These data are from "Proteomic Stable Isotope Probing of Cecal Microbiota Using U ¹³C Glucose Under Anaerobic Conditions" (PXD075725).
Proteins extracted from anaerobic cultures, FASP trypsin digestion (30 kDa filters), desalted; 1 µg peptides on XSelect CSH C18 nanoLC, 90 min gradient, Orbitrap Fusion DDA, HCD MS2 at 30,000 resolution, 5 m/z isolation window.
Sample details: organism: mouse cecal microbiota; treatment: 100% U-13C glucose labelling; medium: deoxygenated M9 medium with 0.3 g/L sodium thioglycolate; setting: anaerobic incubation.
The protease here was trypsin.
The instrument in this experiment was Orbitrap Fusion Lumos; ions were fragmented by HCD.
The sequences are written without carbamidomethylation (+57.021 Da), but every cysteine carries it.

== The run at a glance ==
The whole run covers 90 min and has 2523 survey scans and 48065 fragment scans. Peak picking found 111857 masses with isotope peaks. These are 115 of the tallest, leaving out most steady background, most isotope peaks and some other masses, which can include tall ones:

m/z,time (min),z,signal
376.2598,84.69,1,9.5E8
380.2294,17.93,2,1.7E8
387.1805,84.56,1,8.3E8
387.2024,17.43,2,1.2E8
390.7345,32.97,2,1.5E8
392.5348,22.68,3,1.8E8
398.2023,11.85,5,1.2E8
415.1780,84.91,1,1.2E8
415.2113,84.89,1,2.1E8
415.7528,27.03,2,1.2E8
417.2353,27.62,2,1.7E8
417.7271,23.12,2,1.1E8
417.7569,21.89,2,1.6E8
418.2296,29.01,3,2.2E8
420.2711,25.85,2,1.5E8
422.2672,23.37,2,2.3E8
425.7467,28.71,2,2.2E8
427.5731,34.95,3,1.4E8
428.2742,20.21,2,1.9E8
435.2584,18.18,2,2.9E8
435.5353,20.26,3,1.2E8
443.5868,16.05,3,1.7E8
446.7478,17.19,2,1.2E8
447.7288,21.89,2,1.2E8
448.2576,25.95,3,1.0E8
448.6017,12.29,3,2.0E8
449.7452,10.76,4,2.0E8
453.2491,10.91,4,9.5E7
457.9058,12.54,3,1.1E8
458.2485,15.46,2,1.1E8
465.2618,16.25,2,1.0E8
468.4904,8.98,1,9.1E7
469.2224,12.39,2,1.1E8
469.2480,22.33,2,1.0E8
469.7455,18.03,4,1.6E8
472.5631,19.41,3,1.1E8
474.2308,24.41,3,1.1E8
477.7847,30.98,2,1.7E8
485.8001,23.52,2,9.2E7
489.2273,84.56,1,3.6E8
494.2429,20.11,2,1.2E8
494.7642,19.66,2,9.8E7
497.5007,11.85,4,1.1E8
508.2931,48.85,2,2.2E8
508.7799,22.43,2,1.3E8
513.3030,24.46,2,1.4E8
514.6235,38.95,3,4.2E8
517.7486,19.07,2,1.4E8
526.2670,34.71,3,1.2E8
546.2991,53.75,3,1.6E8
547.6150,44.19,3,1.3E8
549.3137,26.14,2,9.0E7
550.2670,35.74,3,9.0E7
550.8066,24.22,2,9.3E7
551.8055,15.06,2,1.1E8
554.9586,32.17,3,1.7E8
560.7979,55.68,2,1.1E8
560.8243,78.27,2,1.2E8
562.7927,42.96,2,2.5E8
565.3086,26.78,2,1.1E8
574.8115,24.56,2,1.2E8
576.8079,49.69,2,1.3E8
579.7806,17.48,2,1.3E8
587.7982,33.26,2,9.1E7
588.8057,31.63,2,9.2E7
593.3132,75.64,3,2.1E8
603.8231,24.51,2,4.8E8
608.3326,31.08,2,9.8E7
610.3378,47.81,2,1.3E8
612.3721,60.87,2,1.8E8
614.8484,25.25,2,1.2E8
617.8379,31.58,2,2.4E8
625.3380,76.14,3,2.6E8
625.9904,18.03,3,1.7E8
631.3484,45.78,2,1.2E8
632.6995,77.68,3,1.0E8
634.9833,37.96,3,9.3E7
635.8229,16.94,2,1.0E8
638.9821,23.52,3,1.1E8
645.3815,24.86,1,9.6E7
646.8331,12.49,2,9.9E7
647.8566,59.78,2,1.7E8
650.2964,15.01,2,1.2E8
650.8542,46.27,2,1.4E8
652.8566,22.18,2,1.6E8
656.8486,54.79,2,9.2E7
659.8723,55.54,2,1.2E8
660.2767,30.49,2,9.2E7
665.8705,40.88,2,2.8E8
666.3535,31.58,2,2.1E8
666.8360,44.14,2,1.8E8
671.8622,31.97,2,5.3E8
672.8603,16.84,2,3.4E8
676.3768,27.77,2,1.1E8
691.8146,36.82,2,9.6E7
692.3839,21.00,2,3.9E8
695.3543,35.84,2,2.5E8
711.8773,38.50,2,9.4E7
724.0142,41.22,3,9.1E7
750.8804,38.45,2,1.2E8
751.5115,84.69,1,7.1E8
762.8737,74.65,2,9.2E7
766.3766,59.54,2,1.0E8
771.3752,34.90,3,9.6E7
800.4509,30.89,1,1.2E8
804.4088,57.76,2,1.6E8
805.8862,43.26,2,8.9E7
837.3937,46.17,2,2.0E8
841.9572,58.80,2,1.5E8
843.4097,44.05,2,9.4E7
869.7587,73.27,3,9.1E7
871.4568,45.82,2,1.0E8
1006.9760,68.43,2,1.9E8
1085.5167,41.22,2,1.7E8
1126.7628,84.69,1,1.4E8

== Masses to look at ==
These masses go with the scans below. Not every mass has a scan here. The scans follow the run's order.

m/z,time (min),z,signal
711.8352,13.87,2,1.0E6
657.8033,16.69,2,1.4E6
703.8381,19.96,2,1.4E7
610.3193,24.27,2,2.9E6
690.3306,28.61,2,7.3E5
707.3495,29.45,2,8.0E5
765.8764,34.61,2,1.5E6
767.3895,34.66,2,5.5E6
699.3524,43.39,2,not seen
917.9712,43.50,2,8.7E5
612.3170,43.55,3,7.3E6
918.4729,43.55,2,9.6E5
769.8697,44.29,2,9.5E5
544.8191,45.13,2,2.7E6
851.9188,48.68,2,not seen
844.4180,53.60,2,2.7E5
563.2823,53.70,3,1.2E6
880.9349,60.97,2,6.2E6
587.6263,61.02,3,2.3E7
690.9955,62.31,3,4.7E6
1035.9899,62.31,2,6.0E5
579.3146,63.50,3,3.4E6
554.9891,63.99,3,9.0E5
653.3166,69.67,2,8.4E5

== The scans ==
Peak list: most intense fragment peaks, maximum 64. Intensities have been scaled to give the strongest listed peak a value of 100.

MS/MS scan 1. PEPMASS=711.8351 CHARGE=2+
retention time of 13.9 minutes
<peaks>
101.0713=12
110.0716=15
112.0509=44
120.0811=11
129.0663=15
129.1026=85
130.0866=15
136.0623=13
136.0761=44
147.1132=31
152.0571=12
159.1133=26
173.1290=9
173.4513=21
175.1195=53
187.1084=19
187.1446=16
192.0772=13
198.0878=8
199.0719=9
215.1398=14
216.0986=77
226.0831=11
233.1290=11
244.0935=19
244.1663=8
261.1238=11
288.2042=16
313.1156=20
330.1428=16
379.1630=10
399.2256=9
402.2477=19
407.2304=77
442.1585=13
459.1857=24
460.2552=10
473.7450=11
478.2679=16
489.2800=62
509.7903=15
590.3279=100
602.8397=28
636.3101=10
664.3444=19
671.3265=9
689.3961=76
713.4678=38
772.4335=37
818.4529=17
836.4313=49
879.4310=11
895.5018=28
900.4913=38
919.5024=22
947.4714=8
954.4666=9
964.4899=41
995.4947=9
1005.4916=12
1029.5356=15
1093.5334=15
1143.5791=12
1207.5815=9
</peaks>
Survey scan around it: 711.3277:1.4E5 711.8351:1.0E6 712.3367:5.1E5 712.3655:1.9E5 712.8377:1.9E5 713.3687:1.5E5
Proposed peptide: TNNEQM[Oxidation]VTSNLR
Confidence: confident
Ion assignments: 175.1195 (y1 +R); 288.2042 (y2 +L); 402.2477 (y3 +N); 489.2800 (y4 +S); 590.3279 (y5 +T); 689.3961 (y6 +V); 836.4313 (y7 +M[Oxidation]); 964.4899 (y8 +Q); 1093.5334 (y9 +E); 1207.5815 (y10 +N); 216.0986 (b2 +TN); 330.1428 (b3 +N); 459.1857 (b4 +E); 772.4335 (y7-CH4SO); 900.4913 (y8-CH4SO); 947.4714 (y8-NH3); 473.7450 (y8-H2O++); 1029.5356 (y9-CH4SO); 1143.5791 (y10-CH4SO); 198.0878 (b2-H2O); 199.0719 (b2-NH3); 313.1156 (b3-NH3); 442.1585 (b4-NH3); 226.0831 (int. NE-H2O); 244.0935 (int. NE); 101.0713 (immonium Q)

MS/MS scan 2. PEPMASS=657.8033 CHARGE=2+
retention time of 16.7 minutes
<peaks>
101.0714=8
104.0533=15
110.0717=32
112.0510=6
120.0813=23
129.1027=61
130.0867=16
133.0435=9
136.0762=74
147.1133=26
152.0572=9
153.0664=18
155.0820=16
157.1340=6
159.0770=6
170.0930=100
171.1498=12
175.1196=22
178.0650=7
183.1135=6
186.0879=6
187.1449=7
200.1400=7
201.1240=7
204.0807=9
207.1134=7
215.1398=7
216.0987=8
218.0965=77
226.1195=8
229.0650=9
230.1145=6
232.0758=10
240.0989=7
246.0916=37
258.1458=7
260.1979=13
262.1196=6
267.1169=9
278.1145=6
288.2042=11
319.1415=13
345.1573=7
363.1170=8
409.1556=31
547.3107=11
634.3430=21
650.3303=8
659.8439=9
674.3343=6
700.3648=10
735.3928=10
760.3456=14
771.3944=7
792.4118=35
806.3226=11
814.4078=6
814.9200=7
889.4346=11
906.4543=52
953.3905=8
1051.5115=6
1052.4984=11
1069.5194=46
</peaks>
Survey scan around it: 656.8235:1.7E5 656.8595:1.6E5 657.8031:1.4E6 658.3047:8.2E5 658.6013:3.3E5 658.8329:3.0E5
Proposed peptide: NMYNGTSGTELK
Confidence: confident
Ion assignments: 147.1133 (y1 +K); 260.1979 (y2 +L); 547.3107 (y5 +GTE); 634.3430 (y6 +S); 735.3928 (y7 +T); 792.4118 (y8 +G); 906.4543 (y9 +N); 1069.5194 (y10 +Y); 246.0916 (b2 +NM); 409.1556 (b3 +Y); 129.1027 (y1-H2O); 130.0867 (y1-NH3); 889.4346 (y9-NH3); 1051.5115 (y10-H2O); 1052.4984 (y10-NH3); 229.0650 (b2-NH3); 218.0965 (a2); 159.0770 (int. GT); 278.1145 (int. YN); 104.0533 (immonium M); 136.0762 (immonium Y)

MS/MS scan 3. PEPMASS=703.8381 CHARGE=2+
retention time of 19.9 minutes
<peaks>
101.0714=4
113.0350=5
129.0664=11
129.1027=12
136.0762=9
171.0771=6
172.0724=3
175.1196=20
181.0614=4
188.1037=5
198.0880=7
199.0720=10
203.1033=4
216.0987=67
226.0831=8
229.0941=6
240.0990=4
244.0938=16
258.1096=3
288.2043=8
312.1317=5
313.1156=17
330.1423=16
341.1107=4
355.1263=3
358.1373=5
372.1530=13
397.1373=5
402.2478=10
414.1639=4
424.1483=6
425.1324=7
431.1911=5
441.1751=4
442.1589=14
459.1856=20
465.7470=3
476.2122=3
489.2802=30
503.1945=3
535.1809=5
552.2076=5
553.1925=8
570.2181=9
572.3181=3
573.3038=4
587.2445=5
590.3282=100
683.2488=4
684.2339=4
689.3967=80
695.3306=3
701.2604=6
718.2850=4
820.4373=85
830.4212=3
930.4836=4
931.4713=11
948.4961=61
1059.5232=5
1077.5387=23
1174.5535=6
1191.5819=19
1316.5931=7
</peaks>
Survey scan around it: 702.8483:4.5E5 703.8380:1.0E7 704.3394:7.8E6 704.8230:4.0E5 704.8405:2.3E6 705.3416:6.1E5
Compared with scan 1, the neutral mass is about 15.99 Da lighter. The peaks in common include scan 1's b3, b4, y1, y2, y3, y4, y5 and y6. Shifted by that mass: that scan's y7 to 820.4373, y8 to 948.4961, y9 to 1077.5387, y10 to 1191.5819.
Proposed peptide: TNNEQMVTSNLR
Confidence: confident
Ion assignments: 175.1196 (y1 +R); 288.2043 (y2 +L); 402.2478 (y3 +N); 489.2802 (y4 +S); 590.3282 (y5 +T); 689.3967 (y6 +V); 820.4373 (y7 +M); 948.4961 (y8 +Q); 1077.5387 (y9 +E); 1191.5819 (y10 +N); 216.0987 (b2 +TN); 330.1423 (b3 +N); 459.1856 (b4 +E); 587.2445 (b5 +Q); 718.2850 (b6 +M); 572.3181 (y5-H2O); 573.3038 (y5-NH3); 930.4836 (y8-H2O); 931.4713 (y8-NH3); 465.7470 (y8-H2O++); 1059.5232 (y9-H2O); 1174.5535 (y10-NH3); 198.0880 (b2-H2O); 199.0720 (b2-NH3); 312.1317 (b3-H2O); 313.1156 (b3-NH3); 441.1751 (b4-H2O); 442.1589 (b4-NH3); 570.2181 (b5-NH3); 701.2604 (b6-NH3); 188.1037 (a2); 431.1911 (a4); 695.3306 (precursor-NH3++); 226.0831 (int. NE-H2O); 229.0941 (int. NN); 240.0990 (int. EQ-H2O); 244.0938 (int. NE); 258.1096 (int. EQ); 358.1373 (int. NNE); 372.1530 (int. NEQ); 503.1945 (int. NEQM); 101.0714 (immonium Q)

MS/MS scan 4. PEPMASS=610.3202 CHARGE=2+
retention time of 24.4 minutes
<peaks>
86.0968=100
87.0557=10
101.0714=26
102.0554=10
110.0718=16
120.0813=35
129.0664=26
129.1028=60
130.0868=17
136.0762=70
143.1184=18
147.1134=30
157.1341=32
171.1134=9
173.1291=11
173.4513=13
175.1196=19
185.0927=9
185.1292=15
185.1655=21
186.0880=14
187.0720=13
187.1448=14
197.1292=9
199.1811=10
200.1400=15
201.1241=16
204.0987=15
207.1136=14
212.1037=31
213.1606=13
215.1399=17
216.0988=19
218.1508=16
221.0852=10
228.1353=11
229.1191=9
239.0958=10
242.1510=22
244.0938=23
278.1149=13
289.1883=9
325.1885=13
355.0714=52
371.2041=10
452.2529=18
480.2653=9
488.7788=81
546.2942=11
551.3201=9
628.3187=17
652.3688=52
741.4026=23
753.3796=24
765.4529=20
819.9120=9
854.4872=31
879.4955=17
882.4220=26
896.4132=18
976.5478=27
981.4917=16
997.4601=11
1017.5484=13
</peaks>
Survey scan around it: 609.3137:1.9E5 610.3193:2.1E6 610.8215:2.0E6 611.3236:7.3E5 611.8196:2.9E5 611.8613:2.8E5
Proposed peptide: GADPNITVYAAK
Confidence: confident
Ion assignments: 147.1134 (y1 +K); 218.1508 (y2 +A); 289.1883 (y3 +A); 452.2529 (y4 +Y); 551.3201 (y5 +V); 652.3688 (y6 +T); 765.4529 (y7 +I); 879.4955 (y8 +N); 976.5478 (y9 +P); 488.7788 (y9++); 546.2942 (y10++ +D); 129.0664 (b2 +GA); 244.0938 (b3 +D); 129.1028 (y1-H2O); 130.0868 (y1-NH3); 200.1400 (y2-H2O); 201.1241 (y2-NH3); 480.2653 (y9-NH3++); 101.0714 (a2); 216.0988 (a3); 187.0720 (int. AD); 187.1448 (int. IT-CO); 197.1292 (int. IT-H2O); 212.1037 (int. PN); 215.1399 (int. IT); 228.1353 (int. NI); 325.1885 (int. PNI); 86.0968 (immonium L/I); 87.0557 (immonium N); 136.0762 (immonium Y)

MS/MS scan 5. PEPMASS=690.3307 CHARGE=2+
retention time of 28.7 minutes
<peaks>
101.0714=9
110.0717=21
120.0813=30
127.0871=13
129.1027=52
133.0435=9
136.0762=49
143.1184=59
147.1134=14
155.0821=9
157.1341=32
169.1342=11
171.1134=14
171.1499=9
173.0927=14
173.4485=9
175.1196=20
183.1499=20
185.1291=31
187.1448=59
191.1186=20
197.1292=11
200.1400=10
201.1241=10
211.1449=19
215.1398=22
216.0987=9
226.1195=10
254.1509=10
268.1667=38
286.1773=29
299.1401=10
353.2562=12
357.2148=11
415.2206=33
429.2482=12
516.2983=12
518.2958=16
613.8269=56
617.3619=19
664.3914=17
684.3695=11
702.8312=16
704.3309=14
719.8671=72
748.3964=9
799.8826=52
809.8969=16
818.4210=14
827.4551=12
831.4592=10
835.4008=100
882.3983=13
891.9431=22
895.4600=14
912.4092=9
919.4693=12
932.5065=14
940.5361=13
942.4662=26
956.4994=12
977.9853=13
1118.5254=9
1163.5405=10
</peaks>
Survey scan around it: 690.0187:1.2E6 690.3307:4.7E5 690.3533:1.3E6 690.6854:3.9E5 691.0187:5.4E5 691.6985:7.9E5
Proposed peptide: GPADGSFASSLSQR
Confidence: probable
Ion assignments: 175.1196 (y1 +R); 748.3964 (y7); 895.4600 (y8 +F); 155.0821 (b2 +GP); 226.1195 (b3 +A); 127.0871 (a2); 101.0714 (immonium Q); 120.0813 (immonium F)

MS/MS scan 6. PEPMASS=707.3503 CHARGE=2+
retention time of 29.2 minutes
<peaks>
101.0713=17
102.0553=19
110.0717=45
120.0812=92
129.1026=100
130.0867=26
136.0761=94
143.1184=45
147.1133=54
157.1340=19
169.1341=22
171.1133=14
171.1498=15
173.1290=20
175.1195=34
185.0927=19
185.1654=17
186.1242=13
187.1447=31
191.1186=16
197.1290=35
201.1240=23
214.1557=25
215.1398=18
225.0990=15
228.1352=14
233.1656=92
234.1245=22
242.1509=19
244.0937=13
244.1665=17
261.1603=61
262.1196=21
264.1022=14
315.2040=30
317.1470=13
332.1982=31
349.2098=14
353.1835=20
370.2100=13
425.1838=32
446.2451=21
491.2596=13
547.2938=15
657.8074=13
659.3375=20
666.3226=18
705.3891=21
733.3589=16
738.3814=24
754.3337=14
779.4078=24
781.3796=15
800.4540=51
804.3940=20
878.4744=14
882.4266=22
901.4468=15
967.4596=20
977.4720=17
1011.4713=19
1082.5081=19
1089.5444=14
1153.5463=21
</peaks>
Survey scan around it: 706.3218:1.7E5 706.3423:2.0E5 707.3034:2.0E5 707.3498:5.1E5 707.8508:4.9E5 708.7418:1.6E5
Proposed peptide: LFAAETAM[Oxidation]DVTTK
Confidence: confident
Ion assignments: 147.1133 (y1 +K); 349.2098 (y3 +TT); 781.3796 (y7); 882.4266 (y8 +T); 1011.4713 (y9 +E); 1082.5081 (y10 +A); 1153.5463 (y11 +A); 261.1603 (b2 +LF); 332.1982 (b3 +A); 129.1026 (y1-H2O); 130.0867 (y1-NH3); 1089.5444 (y11-CH4SO); 233.1656 (a2); 102.0553 (immonium E); 120.0812 (immonium F)
Likely also present: VPSYYAADTPAMK (2+, m/z 707.34): 197.1290 (b2); 446.2451 (y4); 547.2938 (y5); 733.3589 (y7); 804.3940 (y8); 967.4596 (y9)

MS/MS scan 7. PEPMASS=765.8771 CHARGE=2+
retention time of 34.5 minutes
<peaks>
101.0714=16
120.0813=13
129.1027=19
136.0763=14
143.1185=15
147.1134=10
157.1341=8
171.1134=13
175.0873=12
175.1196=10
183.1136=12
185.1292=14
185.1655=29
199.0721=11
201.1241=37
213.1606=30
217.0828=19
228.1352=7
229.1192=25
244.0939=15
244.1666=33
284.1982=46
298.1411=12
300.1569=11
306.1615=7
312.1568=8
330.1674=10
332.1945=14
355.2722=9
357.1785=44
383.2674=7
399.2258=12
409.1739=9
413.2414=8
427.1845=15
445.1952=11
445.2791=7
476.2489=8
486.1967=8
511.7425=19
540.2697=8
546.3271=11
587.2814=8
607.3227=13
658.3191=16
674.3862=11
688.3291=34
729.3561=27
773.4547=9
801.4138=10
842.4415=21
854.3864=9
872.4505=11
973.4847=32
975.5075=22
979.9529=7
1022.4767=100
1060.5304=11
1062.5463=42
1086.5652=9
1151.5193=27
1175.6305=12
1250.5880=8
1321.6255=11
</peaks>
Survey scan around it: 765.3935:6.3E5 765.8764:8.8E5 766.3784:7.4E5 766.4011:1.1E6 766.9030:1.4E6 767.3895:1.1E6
Proposed peptide: EVSEIMLAANNDPK
Confidence: confident
Ion assignments: 147.1134 (y1 +K); 244.1666 (y2 +P); 587.2814 (y5 +NND); 658.3191 (y6 +A); 729.3561 (y7 +A); 842.4415 (y8 +L); 973.4847 (y9 +M); 1086.5652 (y10 +I); 229.1192 (b2 +EV); 445.1952 (b4 +SE); 129.1027 (y1-H2O); 298.1411 (b3-H2O); 427.1845 (b4-H2O); 540.2697 (b5-H2O); 201.1241 (a2); 312.1568 (int. SEI-H2O); 330.1674 (int. SEI)
Likely also present: IDQLSSDVQTLNAK (2+, m/z 766.40): 332.1945 (y3); 357.1785 (b3); 445.2791 (y4); 546.3271 (y5); 674.3862 (y6); 773.4547 (y7); 1062.5463 (y10); 1175.6305 (y11)

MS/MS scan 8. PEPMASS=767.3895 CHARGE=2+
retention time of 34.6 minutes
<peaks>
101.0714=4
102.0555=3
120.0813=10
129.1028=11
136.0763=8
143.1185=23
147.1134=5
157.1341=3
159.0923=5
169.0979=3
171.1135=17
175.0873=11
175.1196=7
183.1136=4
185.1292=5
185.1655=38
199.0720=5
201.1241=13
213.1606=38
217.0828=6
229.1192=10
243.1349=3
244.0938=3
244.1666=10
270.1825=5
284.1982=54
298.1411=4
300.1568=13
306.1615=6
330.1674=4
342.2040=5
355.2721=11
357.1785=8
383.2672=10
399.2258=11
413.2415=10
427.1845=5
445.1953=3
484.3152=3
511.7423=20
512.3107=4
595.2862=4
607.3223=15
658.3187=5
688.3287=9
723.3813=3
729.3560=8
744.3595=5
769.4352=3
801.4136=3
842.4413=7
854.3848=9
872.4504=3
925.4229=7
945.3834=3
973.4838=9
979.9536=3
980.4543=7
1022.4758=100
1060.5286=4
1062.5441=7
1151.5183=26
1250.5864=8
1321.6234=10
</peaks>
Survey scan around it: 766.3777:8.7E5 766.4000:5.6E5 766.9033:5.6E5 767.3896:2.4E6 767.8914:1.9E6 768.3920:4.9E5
Proposed peptide: EVSEIMLAANNDPK as its M+3 isotope
Confidence: probable
Ion assignments: 147.1134 (y1 +K); 244.1666 (y2 +P); 658.3187 (y6); 729.3560 (y7 +A); 842.4413 (y8 +L); 973.4838 (y9 +M); 229.1192 (b2 +EV); 445.1953 (b4 +SE); 129.1028 (y1-H2O); 298.1411 (b3-H2O); 427.1845 (b4-H2O); 102.0555 (a1); 201.1241 (a2)

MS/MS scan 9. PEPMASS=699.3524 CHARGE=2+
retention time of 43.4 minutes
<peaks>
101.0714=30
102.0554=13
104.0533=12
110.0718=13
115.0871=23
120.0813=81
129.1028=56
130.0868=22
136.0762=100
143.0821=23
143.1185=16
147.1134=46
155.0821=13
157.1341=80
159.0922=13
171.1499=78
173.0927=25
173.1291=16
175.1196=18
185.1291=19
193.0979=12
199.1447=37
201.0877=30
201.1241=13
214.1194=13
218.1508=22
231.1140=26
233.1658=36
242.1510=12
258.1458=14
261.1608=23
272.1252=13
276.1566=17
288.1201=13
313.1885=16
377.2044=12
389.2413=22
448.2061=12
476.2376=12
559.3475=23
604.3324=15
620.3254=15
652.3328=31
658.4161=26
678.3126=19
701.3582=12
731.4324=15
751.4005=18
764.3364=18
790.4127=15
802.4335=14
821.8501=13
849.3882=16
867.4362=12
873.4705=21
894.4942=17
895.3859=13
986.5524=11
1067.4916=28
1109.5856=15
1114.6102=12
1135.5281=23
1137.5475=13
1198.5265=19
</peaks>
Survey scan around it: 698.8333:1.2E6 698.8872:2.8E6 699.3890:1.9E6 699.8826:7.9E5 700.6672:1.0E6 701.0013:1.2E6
Proposed peptide: LFAAETAMDVTTK
Confidence: possible
Ion assignments: 147.1134 (y1 +K); 1137.5475 (y11); 261.1608 (b2 +LF); 129.1028 (y1-H2O); 130.0868 (y1-NH3); 849.3882 (y8-NH3); 233.1658 (a2); 102.0554 (immonium E); 104.0533 (immonium M); 120.0813 (immonium F)

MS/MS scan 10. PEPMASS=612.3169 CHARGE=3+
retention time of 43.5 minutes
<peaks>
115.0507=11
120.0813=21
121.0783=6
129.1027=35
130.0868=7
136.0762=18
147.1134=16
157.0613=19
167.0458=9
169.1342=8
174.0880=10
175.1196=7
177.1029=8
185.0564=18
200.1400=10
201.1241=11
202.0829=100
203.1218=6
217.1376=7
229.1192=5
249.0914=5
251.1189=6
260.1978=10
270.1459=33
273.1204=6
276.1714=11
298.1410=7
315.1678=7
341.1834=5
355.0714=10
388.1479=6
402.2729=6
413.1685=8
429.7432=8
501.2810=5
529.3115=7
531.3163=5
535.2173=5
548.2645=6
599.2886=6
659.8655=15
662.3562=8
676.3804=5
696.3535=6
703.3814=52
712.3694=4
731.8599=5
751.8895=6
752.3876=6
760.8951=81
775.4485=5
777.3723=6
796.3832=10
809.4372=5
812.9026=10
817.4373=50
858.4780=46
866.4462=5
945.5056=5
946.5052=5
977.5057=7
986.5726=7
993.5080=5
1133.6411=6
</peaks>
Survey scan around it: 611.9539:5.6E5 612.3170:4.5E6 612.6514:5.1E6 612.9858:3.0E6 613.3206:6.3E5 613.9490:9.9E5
Proposed peptide: SNIDSGQFKPVMEAAIK
Confidence: confident
Ion assignments: 147.1134 (y1 +K); 260.1978 (y2 +I); 402.2729 (y4 +AA); 531.3163 (y5 +E); 662.3562 (y6 +M); 858.4780 (y8 +PV); 429.7432 (y8++); 986.5726 (y9 +K); 1133.6411 (y10 +F); 659.8655 (y12++ +GQ); 703.3814 (y13++ +S); 760.8951 (y14++ +D); 817.4373 (y15++ +I); 202.0829 (b2 +SN); 315.1678 (b3 +I); 129.1027 (y1-H2O); 130.0868 (y1-NH3); 751.8895 (y14-H2O++); 752.3876 (y14-NH3++); 185.0564 (b2-NH3); 298.1410 (b3-NH3); 413.1685 (b4-NH3); 174.0880 (a2); 201.1241 (int. ID-CO); 229.1192 (int. ID); 273.1204 (int. SGQ); 276.1714 (int. FK); 388.1479 (int. DSGQ); 501.2810 (int. QFKP); 599.2886 (int. PVMEAA); 120.0813 (immonium F)

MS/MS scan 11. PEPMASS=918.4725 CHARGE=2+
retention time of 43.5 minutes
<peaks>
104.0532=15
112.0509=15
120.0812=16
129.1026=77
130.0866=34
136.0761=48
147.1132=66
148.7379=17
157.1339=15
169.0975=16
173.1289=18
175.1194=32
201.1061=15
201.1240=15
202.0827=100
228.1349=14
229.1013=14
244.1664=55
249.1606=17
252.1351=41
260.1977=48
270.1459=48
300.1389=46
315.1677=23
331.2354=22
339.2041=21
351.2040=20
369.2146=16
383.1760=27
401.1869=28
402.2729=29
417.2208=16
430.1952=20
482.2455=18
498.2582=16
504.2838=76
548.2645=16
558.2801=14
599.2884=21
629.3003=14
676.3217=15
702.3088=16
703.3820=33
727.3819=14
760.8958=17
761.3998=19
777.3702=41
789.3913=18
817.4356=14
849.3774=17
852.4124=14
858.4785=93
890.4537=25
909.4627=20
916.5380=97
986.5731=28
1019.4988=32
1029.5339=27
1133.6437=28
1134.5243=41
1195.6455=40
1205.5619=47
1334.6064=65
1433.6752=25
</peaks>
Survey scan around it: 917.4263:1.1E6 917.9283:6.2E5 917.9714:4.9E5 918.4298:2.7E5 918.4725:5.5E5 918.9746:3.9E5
Proposed peptide: SNIDSGQFKPVMEAAIK as its M+1 isotope
Confidence: confident
Ion assignments: 147.1132 (y1 +K); 260.1977 (y2 +I); 331.2354 (y3 +A); 402.2729 (y4 +A); 858.4785 (y8); 986.5731 (y9 +K); 1133.6437 (y10 +F); 703.3820 (y13++ +SGQ); 760.8958 (y14++ +D); 817.4356 (y15++ +I); 202.0827 (b2 +SN); 315.1677 (b3 +I); 430.1952 (b4 +D); 702.3088 (b7 +SGQ); 849.3774 (b8 +F); 1433.6752 (b13); 129.1026 (y1-H2O); 130.0866 (y1-NH3); 909.4627 (precursor-NH3++); 599.2884 (int. PVMEAA); 104.0532 (immonium M); 120.0812 (immonium F); 761.3998 (y14++ isotope)

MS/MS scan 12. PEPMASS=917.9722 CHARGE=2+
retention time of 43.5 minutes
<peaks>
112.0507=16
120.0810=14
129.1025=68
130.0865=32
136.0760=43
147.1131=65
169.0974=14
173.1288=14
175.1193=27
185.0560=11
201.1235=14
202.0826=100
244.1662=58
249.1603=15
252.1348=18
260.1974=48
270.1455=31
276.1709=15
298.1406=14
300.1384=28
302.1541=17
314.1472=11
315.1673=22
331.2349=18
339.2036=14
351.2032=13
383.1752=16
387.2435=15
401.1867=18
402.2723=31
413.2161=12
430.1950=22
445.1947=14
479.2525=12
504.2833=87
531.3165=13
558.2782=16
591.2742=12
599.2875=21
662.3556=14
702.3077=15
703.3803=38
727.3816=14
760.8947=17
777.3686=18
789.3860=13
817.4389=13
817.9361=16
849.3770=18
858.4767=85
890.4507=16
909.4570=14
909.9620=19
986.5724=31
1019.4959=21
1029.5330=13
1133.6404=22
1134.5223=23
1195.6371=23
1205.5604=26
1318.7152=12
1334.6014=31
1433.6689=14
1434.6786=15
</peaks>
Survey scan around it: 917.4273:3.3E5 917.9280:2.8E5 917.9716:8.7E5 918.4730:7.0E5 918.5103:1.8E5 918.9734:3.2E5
Same neutral mass as scan 10, at another charge and at about the same time. Shared peaks include scan 10's y5, y6, y8, y9, y10, y13++, y14++ and y15++.
Proposed peptide: SNIDSGQFKPVMEAAIK
Confidence: confident
Ion assignments: 147.1131 (y1 +K); 260.1974 (y2 +I); 331.2349 (y3 +A); 402.2723 (y4 +A); 531.3165 (y5 +E); 662.3556 (y6 +M); 858.4767 (y8 +PV); 986.5724 (y9 +K); 1133.6404 (y10 +F); 1318.7152 (y12 +GQ); 703.3803 (y13++ +S); 760.8947 (y14++ +D); 817.4389 (y15++ +I); 202.0826 (b2 +SN); 315.1673 (b3 +I); 430.1950 (b4 +D); 702.3077 (b7 +SGQ); 849.3770 (b8 +F); 1433.6689 (b13); 129.1025 (y1-H2O); 130.0865 (y1-NH3); 185.0560 (b2-NH3); 298.1406 (b3-NH3); 909.4570 (precursor-NH3++); 276.1709 (int. FK); 599.2875 (int. PVMEAA); 120.0810 (immonium F); 817.9361 (y15++ isotope); 909.9620 (precursor-NH3++ isotope); 1434.6786 (b13 isotope)

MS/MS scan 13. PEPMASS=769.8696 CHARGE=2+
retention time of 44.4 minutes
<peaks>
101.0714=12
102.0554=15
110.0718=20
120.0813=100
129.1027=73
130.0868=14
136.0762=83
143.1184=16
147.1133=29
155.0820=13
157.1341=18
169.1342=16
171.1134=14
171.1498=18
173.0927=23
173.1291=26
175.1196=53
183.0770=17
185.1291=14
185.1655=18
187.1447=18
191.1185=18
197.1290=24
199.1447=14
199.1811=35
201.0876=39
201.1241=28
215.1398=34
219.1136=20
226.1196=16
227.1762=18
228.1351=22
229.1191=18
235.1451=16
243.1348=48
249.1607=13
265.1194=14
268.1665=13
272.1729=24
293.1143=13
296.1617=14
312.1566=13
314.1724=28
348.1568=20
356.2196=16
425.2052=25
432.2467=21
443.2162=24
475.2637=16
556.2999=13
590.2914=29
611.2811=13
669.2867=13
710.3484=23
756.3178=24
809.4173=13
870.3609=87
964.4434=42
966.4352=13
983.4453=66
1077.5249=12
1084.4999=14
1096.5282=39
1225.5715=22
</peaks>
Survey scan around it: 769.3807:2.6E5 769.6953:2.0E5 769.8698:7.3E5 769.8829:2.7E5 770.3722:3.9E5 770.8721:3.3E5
Proposed peptide: EALELINSSEYDR
Confidence: confident
Ion assignments: 175.1196 (y1 +R); 669.2867 (y5); 756.3178 (y6 +S); 870.3609 (y7 +N); 983.4453 (y8 +I); 1096.5282 (y9 +L); 1225.5715 (y10 +E); 201.0876 (b2 +EA); 314.1724 (b3 +L); 443.2162 (b4 +E); 556.2999 (b5 +L); 183.0770 (b2-H2O); 296.1617 (b3-H2O); 425.2052 (b4-H2O); 102.0554 (a1); 173.0927 (a2); 356.2196 (int. LEL); 136.0762 (immonium Y)

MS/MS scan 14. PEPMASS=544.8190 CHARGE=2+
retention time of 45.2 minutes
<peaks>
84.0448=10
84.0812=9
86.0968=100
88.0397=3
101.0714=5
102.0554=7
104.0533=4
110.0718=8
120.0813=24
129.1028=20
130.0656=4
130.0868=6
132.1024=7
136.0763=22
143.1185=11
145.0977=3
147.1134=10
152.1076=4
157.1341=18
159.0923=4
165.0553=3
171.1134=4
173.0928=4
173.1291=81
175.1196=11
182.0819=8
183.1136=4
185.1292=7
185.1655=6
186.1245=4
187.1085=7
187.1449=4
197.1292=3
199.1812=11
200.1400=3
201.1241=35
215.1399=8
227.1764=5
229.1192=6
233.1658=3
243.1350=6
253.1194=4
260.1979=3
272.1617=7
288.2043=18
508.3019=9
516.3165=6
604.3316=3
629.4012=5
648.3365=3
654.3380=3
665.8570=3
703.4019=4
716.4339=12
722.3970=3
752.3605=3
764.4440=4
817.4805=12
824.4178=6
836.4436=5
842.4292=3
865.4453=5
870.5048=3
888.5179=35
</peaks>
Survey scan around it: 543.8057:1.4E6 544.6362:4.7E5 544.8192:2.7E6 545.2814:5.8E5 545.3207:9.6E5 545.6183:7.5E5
Proposed peptide: TVATSIIDLR
Confidence: confident
Ion assignments: 175.1196 (y1 +R); 288.2043 (y2 +L); 516.3165 (y4 +ID); 629.4012 (y5 +I); 716.4339 (y6 +S); 817.4805 (y7 +T); 888.5179 (y8 +A); 201.1241 (b2 +TV); 272.1617 (b3 +A); 870.5048 (y8-H2O); 183.1136 (b2-H2O); 173.1291 (a2); 143.1185 (int. VA-CO); 145.0977 (int. AT-CO); 171.1134 (int. VA); 173.0928 (int. AT); 199.1812 (int. II-CO); 227.1764 (int. II); 229.1192 (int. ID); 86.0968 (immonium L/I); 88.0397 (immonium D)

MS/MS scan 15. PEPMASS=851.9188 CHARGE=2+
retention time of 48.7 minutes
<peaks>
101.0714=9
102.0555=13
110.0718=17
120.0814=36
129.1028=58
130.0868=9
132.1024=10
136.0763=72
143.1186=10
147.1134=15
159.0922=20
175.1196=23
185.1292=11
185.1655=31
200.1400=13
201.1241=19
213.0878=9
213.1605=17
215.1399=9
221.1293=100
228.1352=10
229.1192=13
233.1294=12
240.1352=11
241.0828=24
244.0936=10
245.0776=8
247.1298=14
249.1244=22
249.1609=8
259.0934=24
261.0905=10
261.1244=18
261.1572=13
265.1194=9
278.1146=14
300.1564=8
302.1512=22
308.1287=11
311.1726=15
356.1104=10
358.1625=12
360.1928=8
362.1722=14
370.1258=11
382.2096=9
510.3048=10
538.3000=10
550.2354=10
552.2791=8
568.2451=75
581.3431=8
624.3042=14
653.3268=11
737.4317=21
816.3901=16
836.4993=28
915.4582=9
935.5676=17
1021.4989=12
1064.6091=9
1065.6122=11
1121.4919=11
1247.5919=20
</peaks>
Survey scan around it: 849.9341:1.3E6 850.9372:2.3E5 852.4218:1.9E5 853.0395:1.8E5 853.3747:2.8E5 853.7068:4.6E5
Proposed peptide: LVENPEGTMESEVLR
Confidence: likely
Ion assignments: 175.1196 (y1 +R); 1021.4989 (y9); 1247.5919 (y11 +PE); 624.3042 (y11++); 213.1605 (b2 +LV); 185.1655 (a2); 102.0555 (immonium E)

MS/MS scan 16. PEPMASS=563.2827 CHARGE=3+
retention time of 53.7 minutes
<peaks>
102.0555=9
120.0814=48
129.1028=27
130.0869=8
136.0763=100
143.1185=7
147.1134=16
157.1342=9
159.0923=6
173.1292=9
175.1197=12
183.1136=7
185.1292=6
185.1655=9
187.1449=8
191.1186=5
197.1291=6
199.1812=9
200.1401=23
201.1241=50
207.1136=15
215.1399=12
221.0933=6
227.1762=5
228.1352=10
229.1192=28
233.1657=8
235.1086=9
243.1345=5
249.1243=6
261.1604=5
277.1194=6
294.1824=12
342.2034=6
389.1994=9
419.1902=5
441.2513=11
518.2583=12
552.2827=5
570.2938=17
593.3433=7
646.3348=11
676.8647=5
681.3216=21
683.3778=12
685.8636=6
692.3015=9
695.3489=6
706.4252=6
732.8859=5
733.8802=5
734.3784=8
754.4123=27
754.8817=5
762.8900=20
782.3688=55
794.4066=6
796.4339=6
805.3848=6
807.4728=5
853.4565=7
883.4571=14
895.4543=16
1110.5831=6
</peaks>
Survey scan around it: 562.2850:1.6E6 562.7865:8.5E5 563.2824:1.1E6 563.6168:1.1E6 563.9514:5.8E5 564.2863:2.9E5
Proposed peptide: YGDNKNLEAIEFFK
Confidence: confident
Ion assignments: 147.1134 (y1 +K); 294.1824 (y2 +F); 441.2513 (y3 +F); 570.2938 (y4 +E); 683.3778 (y5 +I); 754.4123 (y6 +A); 883.4571 (y7 +E); 1110.5831 (y9 +NL); 676.8647 (y11++ +NK); 734.3784 (y12++ +D); 762.8900 (y13++ +G); 221.0933 (b2 +YG); 692.3015 (b6); 805.3848 (b7 +L); 129.1028 (y1-H2O); 130.0869 (y1-NH3); 552.2827 (y4-H2O); 102.0555 (immonium E); 120.0814 (immonium F); 136.0763 (immonium Y)
Likely also present: DLITYVEDR (2+, m/z 562.28): 175.1197 (y1); 229.1192 (b2); 342.2034 (b3); 419.1902 (y3); 518.2583 (y4); 681.3216 (y5); 782.3688 (y6); 895.4543 (y7)

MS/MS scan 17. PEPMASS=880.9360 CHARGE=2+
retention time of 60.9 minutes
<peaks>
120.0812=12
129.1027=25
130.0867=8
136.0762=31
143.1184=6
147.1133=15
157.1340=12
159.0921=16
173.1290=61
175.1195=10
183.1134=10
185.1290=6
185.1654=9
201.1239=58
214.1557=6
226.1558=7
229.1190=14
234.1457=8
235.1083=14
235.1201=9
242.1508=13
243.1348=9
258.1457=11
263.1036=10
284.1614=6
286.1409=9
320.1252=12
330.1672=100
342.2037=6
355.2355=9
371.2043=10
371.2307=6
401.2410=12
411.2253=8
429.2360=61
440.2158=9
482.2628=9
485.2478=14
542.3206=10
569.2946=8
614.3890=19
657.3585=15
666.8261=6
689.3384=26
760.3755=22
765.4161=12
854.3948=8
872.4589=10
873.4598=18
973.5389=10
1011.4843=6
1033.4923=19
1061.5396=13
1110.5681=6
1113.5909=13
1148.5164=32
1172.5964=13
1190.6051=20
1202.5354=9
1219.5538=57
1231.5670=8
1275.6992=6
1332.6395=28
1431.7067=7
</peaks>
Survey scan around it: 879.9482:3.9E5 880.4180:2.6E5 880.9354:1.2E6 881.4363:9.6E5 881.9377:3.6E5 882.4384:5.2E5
Proposed peptide: SLEVIADCLAGFNHSK
Confidence: confident
Ion assignments: 147.1133 (y1 +K); 234.1457 (y2 +S); 371.2043 (y3 +H); 485.2478 (y4 +N); 689.3384 (y6 +GF); 760.3755 (y7 +A); 873.4598 (y8 +L); 1033.4923 (y9 +C); 1148.5164 (y10 +D); 1219.5538 (y11 +A); 1332.6395 (y12 +I); 666.8261 (y12++); 1431.7067 (y13 +V); 201.1239 (b2 +SL); 330.1672 (b3 +E); 429.2360 (b4 +V); 542.3206 (b5 +I); 129.1027 (y1-H2O); 130.0867 (y1-NH3); 1202.5354 (y11-NH3); 183.1134 (b2-H2O); 411.2253 (b4-H2O); 173.1290 (a2); 401.2410 (a4); 157.1340 (int. IA-CO); 185.1290 (int. IA); 229.1190 (int. EV); 242.1508 (int. LAG); 243.1348 (int. LE); 342.2037 (int. LEV); 120.0812 (immonium F)

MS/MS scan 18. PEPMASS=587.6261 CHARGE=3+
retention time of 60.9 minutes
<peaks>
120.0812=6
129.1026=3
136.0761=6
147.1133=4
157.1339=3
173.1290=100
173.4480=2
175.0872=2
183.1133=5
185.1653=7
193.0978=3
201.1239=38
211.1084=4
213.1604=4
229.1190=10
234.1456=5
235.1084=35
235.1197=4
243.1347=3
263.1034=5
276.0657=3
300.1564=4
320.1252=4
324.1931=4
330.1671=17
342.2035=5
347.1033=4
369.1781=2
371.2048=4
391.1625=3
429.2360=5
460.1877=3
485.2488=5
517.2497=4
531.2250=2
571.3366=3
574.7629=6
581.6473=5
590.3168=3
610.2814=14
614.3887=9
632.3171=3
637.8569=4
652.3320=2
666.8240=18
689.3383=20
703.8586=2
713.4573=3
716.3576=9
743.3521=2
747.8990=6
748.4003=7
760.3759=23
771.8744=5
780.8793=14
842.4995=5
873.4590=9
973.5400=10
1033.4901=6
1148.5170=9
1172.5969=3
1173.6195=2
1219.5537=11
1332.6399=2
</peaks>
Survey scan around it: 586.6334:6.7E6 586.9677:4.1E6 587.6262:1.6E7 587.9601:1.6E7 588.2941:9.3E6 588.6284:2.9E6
The same neutral mass as scan 17, at another charge and at about the same time. Recurring here: that scan's y6, y7, y8, y9, y10, y11, y12 and y12++.
Proposed peptide: SLEVIADCLAGFNHSK
Confidence: confident
Ion assignments: 147.1133 (y1 +K); 234.1456 (y2 +S); 371.2048 (y3 +H); 485.2488 (y4 +N); 632.3171 (y5 +F); 689.3383 (y6 +G); 760.3759 (y7 +A); 873.4590 (y8 +L); 1033.4901 (y9 +C); 517.2497 (y9++); 1148.5170 (y10 +D); 574.7629 (y10++); 1219.5537 (y11 +A); 610.2814 (y11++); 1332.6399 (y12 +I); 666.8240 (y12++); 716.3576 (y13++ +V); 780.8793 (y14++ +E); 201.1239 (b2 +SL); 330.1671 (b3 +E); 429.2360 (b4 +V); 129.1026 (y1-H2O); 743.3521 (y7-NH3); 771.8744 (y14-H2O++); 183.1133 (b2-H2O); 173.1290 (a2); 185.1653 (int. VI-CO); 211.1084 (int. EV-H2O); 213.1604 (int. VI); 229.1190 (int. EV); 243.1347 (int. LE); 276.0657 (int. DC); 300.1564 (int. IAD); 324.1931 (int. LEV-H2O); 342.2035 (int. LEV); 347.1033 (int. ADC); 460.1877 (int. IADC); 120.0812 (immonium F)
Likely also present: DFGYTSIMEVPKIEK (3+, m/z 586.30): 263.1034 (b2); 320.1252 (b3); 614.3887 (y5); 713.4573 (y6); 842.4995 (y7); 973.5400 (y8)

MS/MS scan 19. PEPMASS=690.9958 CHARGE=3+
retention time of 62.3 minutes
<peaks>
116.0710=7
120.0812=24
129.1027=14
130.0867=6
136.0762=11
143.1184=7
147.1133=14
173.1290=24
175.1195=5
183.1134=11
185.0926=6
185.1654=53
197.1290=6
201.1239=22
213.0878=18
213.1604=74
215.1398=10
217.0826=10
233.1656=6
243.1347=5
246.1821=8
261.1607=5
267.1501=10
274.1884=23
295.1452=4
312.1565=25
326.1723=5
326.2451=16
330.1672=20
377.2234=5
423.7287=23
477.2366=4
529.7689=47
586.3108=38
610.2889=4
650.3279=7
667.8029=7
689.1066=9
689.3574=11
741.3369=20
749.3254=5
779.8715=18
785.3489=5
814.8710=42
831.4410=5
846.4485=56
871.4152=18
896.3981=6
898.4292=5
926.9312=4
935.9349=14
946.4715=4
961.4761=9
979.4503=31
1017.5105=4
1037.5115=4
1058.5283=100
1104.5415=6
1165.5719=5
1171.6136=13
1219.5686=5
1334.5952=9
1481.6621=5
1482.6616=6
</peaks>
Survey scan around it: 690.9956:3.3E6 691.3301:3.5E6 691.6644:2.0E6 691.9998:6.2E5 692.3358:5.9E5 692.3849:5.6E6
Proposed peptide: ISEIFFDDSADKYYMVK
Confidence: confident
Ion assignments: 147.1133 (y1 +K); 246.1821 (y2 +V); 377.2234 (y3 +M); 831.4410 (y6 +KYY); 946.4715 (y7 +D); 1017.5105 (y8 +A); 1104.5415 (y9 +S); 1219.5686 (y10 +D); 610.2889 (y10++); 1334.5952 (y11 +D); 667.8029 (y11++); 1481.6621 (y12 +F); 741.3369 (y12++); 814.8710 (y13++ +F); 871.4152 (y14++ +I); 935.9349 (y15++ +E); 979.4503 (y16++ +S); 201.1239 (b2 +IS); 330.1672 (b3 +E); 129.1027 (y1-H2O); 130.0867 (y1-NH3); 926.9312 (y15-H2O++); 183.1134 (b2-H2O); 312.1565 (b3-H2O); 173.1290 (a2); 477.2366 (int. SEIF); 120.0812 (immonium F); 136.0762 (immonium Y); 1482.6616 (y12 isotope)

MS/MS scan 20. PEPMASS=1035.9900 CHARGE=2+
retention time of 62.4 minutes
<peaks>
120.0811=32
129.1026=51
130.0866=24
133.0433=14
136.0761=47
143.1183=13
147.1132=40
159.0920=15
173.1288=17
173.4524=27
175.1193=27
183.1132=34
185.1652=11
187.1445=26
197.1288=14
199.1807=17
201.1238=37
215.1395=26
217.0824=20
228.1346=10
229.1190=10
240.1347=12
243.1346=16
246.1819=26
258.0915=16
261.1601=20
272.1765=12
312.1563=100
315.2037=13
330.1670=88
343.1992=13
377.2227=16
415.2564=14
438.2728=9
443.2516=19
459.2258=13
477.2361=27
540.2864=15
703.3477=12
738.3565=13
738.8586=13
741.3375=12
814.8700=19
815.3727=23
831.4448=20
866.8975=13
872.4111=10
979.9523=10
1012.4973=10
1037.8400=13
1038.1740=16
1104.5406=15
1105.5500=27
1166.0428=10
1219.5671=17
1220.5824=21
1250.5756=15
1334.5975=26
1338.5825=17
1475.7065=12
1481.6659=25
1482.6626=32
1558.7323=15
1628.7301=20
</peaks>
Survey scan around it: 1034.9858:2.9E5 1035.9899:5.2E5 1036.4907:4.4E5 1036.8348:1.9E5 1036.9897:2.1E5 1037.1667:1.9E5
Same neutral mass as scan 19, at another charge and at about the same time. The peaks in common include that scan's y3, y6, y9, y10, y11, y12, y12++ and y13++.
Proposed peptide: ISEIFFDDSADKYYMVK
Confidence: confident
Ion assignments: 147.1132 (y1 +K); 246.1819 (y2 +V); 377.2227 (y3 +M); 540.2864 (y4 +Y); 703.3477 (y5 +Y); 831.4448 (y6 +K); 1104.5406 (y9 +SAD); 1219.5671 (y10 +D); 1334.5975 (y11 +D); 1481.6659 (y12 +F); 741.3375 (y12++); 1628.7301 (y13 +F); 814.8700 (y13++); 201.1238 (b2 +IS); 330.1670 (b3 +E); 443.2516 (b4 +I); 129.1026 (y1-H2O); 130.0866 (y1-NH3); 183.1132 (b2-H2O); 312.1563 (b3-H2O); 173.1288 (a2); 415.2564 (a4); 215.1395 (int. EI-CO); 217.0824 (int. SE); 243.1346 (int. EI); 261.1601 (int. IF); 477.2361 (int. SEIF); 120.0811 (immonium F); 136.0761 (immonium Y); 815.3727 (y13++ isotope); 1482.6626 (y12 isotope)

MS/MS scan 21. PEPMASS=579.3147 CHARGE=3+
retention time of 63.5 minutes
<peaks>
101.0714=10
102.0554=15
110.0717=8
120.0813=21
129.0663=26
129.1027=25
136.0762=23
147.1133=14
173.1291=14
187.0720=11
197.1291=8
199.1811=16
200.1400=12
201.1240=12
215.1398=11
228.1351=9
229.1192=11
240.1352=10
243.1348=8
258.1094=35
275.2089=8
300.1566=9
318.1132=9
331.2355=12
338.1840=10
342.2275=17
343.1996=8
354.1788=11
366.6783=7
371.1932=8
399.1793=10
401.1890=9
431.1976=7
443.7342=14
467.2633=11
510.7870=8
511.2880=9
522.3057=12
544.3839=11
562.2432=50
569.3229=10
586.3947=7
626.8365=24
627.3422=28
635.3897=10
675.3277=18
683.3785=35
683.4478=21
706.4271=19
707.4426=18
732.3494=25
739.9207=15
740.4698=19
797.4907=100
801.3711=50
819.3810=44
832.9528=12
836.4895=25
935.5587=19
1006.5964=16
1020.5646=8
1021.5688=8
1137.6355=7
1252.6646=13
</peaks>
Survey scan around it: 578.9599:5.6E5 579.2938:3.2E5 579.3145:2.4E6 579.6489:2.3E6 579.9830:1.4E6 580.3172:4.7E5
Proposed peptide: AGEIIDMAVEYGIVKK
Confidence: confident
Ion assignments: 147.1133 (y1 +K); 275.2089 (y2 +K); 544.3839 (y5 +GIV); 707.4426 (y6 +Y); 836.4895 (y7 +E); 935.5587 (y8 +V); 1006.5964 (y9 +A); 1137.6355 (y10 +M); 569.3229 (y10++); 1252.6646 (y11 +D); 626.8365 (y11++); 683.3785 (y12++ +I); 739.9207 (y13++ +I); 832.9528 (y15++ +GE); 129.0663 (b2 +AG); 258.1094 (b3 +E); 371.1932 (b4 +I); 129.1027 (y1-H2O); 101.0714 (a2); 343.1996 (a4); 300.1566 (int. GEI); 318.1132 (int. DMA); 431.1976 (int. IDMA); 102.0554 (immonium E); 136.0762 (immonium Y); 627.3422 (y11++ isotope)

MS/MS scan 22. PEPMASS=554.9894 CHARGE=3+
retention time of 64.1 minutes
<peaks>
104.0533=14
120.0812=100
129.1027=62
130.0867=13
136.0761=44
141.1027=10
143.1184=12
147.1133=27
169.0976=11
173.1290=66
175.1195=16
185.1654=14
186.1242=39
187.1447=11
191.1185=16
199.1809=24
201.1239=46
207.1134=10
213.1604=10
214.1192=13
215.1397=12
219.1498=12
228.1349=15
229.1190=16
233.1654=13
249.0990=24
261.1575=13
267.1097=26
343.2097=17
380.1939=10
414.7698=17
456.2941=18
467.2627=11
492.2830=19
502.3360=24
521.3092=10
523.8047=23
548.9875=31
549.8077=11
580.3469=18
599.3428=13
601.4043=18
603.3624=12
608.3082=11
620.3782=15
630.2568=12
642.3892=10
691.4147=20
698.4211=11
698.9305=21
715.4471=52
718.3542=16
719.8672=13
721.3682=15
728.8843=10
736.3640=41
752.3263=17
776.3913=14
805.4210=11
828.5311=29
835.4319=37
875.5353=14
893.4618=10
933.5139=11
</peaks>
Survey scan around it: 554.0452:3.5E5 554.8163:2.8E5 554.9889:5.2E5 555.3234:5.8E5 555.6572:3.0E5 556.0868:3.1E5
Proposed peptide: no peptide assigned

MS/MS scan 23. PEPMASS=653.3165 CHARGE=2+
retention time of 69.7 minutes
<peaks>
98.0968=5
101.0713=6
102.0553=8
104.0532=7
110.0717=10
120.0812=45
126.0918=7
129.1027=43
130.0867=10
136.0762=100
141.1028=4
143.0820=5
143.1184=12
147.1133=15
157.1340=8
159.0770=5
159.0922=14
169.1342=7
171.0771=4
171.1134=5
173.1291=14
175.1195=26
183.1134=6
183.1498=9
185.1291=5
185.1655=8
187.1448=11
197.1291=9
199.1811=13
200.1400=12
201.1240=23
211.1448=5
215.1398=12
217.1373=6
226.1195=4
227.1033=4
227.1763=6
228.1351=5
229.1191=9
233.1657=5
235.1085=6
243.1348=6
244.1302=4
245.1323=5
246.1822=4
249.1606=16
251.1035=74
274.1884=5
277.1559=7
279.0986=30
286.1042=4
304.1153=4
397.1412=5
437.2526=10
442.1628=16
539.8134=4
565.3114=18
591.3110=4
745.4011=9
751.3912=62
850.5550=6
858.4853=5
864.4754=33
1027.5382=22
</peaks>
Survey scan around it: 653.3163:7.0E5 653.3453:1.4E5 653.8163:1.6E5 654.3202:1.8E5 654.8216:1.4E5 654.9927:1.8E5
Proposed peptide: DYYLWQYVR
Confidence: confident
Ion assignments: 175.1195 (y1 +R); 274.1884 (y2 +V); 437.2526 (y3 +Y); 565.3114 (y4 +Q); 751.3912 (y5 +W); 864.4754 (y6 +L); 1027.5382 (y7 +Y); 279.0986 (b2 +DY); 442.1628 (b3 +Y); 251.1035 (a2); 249.1606 (int. YL-CO); 277.1559 (int. YL); 101.0713 (immonium Q); 136.0762 (immonium Y); 159.0922 (immonium W)

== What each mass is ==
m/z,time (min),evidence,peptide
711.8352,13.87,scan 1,TNNEQM[Oxidation]VTSNLR
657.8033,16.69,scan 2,NMYNGTSGTELK
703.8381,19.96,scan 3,TNNEQMVTSNLR
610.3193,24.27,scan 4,GADPNITVYAAK
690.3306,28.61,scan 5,GPADGSFASSLSQR
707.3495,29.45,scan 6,LFAAETAM[Oxidation]DVTTK
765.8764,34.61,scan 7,EVSEIMLAANNDPK
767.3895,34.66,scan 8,EVSEIMLAANNDPK as its M+3 isotope
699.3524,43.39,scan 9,LFAAETAMDVTTK (only a guess)
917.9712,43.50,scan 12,SNIDSGQFKPVMEAAIK
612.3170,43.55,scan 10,SNIDSGQFKPVMEAAIK
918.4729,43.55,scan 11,SNIDSGQFKPVMEAAIK as its M+1 isotope
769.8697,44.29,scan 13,EALELINSSEYDR
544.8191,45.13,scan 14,TVATSIIDLR
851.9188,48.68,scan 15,LVENPEGTMESEVLR (uncertain)
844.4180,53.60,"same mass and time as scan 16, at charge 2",YGDNKNLEAIEFFK
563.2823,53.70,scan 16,YGDNKNLEAIEFFK
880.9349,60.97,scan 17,SLEVIADCLAGFNHSK
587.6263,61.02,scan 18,SLEVIADCLAGFNHSK
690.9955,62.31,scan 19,ISEIFFDDSADKYYMVK
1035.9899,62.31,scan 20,ISEIFFDDSADKYYMVK
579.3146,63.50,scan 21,AGEIIDMAVEYGIVKK
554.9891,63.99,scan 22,unknown
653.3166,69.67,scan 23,DYYLWQYVR